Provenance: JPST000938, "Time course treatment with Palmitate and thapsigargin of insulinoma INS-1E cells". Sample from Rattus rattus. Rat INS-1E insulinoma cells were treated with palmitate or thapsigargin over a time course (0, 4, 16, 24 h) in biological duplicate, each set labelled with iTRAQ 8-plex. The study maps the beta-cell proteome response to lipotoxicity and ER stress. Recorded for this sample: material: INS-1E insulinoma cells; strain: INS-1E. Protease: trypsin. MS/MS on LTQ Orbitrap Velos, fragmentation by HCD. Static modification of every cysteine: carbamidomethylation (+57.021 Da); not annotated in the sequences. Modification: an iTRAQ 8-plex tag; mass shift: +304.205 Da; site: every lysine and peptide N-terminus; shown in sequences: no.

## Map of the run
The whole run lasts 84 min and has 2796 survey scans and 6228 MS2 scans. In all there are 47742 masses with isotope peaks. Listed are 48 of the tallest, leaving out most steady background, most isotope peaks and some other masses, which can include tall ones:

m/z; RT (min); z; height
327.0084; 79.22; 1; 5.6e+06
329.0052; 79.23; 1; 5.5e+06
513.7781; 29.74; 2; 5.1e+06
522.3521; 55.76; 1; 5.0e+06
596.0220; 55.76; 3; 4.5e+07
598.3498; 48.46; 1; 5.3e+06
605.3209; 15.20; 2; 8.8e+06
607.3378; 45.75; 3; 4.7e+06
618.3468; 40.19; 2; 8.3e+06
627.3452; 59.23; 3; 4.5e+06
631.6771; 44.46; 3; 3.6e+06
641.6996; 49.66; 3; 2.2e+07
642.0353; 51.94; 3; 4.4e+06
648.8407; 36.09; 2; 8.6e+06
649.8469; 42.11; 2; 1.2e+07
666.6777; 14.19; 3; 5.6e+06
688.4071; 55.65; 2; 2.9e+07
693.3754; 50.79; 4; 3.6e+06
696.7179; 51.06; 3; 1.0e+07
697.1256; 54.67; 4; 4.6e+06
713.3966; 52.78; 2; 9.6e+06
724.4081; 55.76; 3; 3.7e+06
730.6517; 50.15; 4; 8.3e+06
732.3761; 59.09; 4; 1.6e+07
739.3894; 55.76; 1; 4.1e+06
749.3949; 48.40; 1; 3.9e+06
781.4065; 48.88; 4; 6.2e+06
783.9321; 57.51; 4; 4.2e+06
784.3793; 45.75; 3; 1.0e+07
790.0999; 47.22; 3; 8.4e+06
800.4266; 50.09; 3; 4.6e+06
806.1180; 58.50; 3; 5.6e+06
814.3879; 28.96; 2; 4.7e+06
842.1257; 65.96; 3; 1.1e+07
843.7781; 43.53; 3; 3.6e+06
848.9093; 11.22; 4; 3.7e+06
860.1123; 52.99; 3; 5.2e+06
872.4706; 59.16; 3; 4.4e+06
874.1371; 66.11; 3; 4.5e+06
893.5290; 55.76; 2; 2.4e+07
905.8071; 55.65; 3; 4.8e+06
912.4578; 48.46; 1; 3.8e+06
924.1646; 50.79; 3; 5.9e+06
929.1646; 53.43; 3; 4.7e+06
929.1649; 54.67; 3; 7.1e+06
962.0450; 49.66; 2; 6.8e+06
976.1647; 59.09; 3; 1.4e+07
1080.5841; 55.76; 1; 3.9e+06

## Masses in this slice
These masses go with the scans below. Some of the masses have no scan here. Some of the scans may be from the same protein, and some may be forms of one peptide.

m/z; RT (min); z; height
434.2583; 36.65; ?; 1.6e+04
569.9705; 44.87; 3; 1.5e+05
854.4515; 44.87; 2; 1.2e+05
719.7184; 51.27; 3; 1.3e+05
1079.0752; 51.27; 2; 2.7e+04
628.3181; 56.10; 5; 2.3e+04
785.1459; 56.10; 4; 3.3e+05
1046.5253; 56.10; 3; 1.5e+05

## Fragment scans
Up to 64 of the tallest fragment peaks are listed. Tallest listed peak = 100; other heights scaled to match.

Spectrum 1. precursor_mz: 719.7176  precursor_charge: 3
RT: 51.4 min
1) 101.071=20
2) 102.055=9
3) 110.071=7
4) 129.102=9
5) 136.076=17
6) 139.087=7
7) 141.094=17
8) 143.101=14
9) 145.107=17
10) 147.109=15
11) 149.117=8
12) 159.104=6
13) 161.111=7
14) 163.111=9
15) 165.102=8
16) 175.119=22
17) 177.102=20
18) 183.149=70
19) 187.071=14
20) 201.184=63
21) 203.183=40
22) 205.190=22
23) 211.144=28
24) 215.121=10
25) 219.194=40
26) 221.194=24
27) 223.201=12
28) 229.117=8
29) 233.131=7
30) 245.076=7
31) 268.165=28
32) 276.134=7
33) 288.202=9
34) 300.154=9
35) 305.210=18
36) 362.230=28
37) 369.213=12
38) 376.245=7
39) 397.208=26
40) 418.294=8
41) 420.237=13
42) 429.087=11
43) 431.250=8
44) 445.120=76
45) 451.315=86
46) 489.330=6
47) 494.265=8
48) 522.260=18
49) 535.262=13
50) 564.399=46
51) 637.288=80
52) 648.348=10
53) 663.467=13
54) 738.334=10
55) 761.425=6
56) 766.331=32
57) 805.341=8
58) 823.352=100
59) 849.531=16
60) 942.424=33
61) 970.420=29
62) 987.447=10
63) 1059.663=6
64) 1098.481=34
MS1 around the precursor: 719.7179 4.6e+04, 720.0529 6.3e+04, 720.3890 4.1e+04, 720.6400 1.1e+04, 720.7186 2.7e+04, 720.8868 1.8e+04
Ranked matches:
  GCDEGFQPLGEVIK 99%
Assigned peaks:
  101.071 imm. Q
  102.055 imm. E
  268.165 internal PLG
  300.154 internal LGE
  305.210 tag ion
  362.230 b1
  397.208 internal PLGE
  451.315 y1
  494.265 a2
  522.260 b2
  564.399 y2
  637.288 b3
  663.467 y3
  738.334 a4
  766.331 b4
  805.341 b5-H2O
  823.352 b5
  849.531 y5
  942.424 a6
  970.420 b6
  1059.663 y7
  1098.481 b7

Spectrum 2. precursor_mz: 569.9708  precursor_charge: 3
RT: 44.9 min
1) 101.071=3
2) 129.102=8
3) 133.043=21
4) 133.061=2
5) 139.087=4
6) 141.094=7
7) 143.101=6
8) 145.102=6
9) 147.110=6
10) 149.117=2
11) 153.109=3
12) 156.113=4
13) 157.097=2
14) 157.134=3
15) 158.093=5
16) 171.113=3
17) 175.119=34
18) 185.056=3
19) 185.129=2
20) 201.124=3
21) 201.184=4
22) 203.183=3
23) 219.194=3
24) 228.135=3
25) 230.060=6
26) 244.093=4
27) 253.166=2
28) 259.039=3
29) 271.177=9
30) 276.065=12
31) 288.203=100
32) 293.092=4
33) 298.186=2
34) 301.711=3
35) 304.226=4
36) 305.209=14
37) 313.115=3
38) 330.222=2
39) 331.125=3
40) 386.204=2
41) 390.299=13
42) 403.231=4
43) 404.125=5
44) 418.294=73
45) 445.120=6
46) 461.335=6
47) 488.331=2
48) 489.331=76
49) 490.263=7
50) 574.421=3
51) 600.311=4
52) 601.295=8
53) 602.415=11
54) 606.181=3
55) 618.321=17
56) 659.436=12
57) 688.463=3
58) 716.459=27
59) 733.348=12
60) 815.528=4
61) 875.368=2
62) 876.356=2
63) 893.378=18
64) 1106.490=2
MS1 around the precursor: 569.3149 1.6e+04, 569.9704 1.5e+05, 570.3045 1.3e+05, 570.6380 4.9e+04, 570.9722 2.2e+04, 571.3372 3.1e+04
Ranked matches:
  IALGGVCDQSDIR 99%
Assigned peaks:
  101.071 imm. Q
  129.102 internal GV-CO
  133.043 imm. C(cam)
  157.097 internal GV
  157.134 internal AL-CO
  158.093 y1-NH3
  171.113 internal LG
  175.119 y1
  185.129 internal AL
  228.135 internal LGG
  244.093 internal DQ
  271.177 y2-NH3
  276.065 internal CD
  288.203 y2
  305.209 tag ion
  313.115 internal DQS-H2O
  331.125 internal DQS
  386.204 y3-NH3
  390.299 a1
  403.231 y3
  404.125 internal CDQ
  418.294 b1
  461.335 a2
  489.331 b2
  490.263 y4
  574.421 a3
  600.311 y5-H2O
  601.295 y5-NH3
  602.415 b3
  618.321 y5
  659.436 b4
  688.463 a5
  716.459 b5
  733.348 y6
  815.528 b6
  875.368 y7-H2O
  876.356 y7-NH3
  893.378 y7
  1106.490 y10

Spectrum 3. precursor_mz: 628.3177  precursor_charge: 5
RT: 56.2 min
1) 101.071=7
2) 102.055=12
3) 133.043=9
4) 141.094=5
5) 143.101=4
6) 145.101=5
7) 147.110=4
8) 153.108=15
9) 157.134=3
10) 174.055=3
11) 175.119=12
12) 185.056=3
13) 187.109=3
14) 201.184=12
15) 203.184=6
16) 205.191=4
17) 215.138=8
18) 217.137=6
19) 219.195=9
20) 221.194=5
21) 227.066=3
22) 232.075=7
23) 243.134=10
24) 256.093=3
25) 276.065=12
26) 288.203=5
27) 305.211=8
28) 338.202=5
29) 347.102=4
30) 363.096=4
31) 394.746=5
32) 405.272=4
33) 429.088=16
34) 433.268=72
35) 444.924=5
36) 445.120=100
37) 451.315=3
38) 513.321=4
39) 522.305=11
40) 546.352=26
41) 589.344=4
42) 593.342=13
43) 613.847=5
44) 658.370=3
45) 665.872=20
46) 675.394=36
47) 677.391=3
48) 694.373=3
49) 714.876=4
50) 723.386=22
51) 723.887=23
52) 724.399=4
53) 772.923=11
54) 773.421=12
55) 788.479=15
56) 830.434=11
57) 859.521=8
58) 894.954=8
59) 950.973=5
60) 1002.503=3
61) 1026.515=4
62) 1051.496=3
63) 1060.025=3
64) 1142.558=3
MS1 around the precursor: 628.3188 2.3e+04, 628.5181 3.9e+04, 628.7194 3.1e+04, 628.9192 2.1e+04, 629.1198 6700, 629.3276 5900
Ranked matches:
  QIELACDSQEDVDSW(diox)KASFLR 90%
Assigned peaks:
  101.071 imm. Q
  102.055 imm. E
  133.043 imm. C(cam)
  175.119 y1
  215.138 internal IE-CO
  232.075 internal AC
  243.134 internal IE
  276.065 internal CD
  288.203 y2
  305.211 tag ion
  347.102 internal ACD
  363.096 internal CDS
  405.272 a1
  433.268 b1
  513.321 y6^2
  522.305 y4
  546.352 b2
  593.342 y5
  613.847 y7-NH3^2
  658.370 b3-NH3
  665.872 y8^2
  675.394 b3
  714.876 y9-NH3^2
  723.386 y9^2
  723.887 y9^2 13C
  724.399 y9^2 13C2
  772.923 y10^2
  773.421 y10^2 13C
  788.479 b4
  830.434 y11^2
  859.521 b5
  894.954 y12^2
  1002.503 y14^2
  1051.496 y15-NH3^2
  1060.025 y15^2

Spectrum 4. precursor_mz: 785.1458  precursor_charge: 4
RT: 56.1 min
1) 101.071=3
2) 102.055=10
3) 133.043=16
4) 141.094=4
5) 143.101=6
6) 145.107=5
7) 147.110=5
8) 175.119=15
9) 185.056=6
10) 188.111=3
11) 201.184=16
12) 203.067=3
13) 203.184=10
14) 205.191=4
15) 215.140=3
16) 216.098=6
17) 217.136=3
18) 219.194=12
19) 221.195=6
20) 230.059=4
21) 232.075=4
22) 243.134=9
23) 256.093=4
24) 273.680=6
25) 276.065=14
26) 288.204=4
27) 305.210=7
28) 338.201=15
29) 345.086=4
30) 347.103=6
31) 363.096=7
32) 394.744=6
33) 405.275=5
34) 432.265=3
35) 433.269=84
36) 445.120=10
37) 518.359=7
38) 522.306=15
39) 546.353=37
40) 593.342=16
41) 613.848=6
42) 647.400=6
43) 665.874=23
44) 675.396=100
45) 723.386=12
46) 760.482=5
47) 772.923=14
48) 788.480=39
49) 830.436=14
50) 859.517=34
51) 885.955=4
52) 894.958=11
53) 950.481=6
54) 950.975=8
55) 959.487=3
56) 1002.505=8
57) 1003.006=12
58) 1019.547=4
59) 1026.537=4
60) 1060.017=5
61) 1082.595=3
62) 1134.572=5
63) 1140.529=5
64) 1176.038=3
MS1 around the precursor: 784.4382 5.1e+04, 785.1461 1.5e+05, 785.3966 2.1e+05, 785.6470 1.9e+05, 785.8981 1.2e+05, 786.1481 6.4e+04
The same neutral mass as scan 3, at another charge and at about the same time. Recurring here: that scan's y5, y8^2, y9^2, y10^2, y11^2, y12^2, y14^2 and y15^2.
Ranked matches:
  QIELACDSQEDVDSW(diox)KASFLR 85%
  something unlisted 15%
Assigned peaks:
  101.071 imm. Q
  102.055 imm. E
  133.043 imm. C(cam)
  175.119 y1
  185.056 internal DS-H2O
  203.067 internal DS
  215.140 internal IE-CO
  216.098 internal SQ
  232.075 internal AC
  243.134 internal IE
  276.065 internal CD
  288.204 y2
  305.210 tag ion
  345.086 internal CDS-H2O
  347.103 internal ACD
  363.096 internal CDS
  405.275 a1
  433.269 b1
  518.359 a2
  522.306 y4
  546.353 b2
  593.342 y5
  613.848 y7-NH3^2
  647.400 a3
  665.874 y8^2
  675.396 b3
  723.386 y9^2
  760.482 a4
  772.923 y10^2
  788.480 b4
  830.436 y11^2
  859.517 b5
  885.955 y12-H2O^2
  894.958 y12^2
  950.481 y13-NH3^2
  950.975 y13-NH3^2 13C
  1002.505 y14^2
  1003.006 y14^2 13C
  1019.547 b6
  1060.017 y15^2
  1134.572 b7

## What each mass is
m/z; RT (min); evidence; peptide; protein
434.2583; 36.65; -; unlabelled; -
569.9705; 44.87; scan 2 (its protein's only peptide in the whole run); IALGGVCDQSDIR; Lonp2 (rests on one peptide)
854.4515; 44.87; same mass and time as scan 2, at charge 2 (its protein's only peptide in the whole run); IALGGVCDQSDIR; Lonp2 (rests on one peptide)
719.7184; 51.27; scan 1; GCDEGFQPLGEVIK; Gigyf1
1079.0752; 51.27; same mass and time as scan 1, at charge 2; GCDEGFQPLGEVIK; Gigyf1
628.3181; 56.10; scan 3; QIELACDSQEDVDSW(diox)KASFLR; Dnm2
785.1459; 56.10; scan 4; QIELACDSQEDVDSW(diox)KASFLR; Dnm2
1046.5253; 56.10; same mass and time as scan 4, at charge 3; QIELACDSQEDVDSW(diox)KASFLR; Dnm2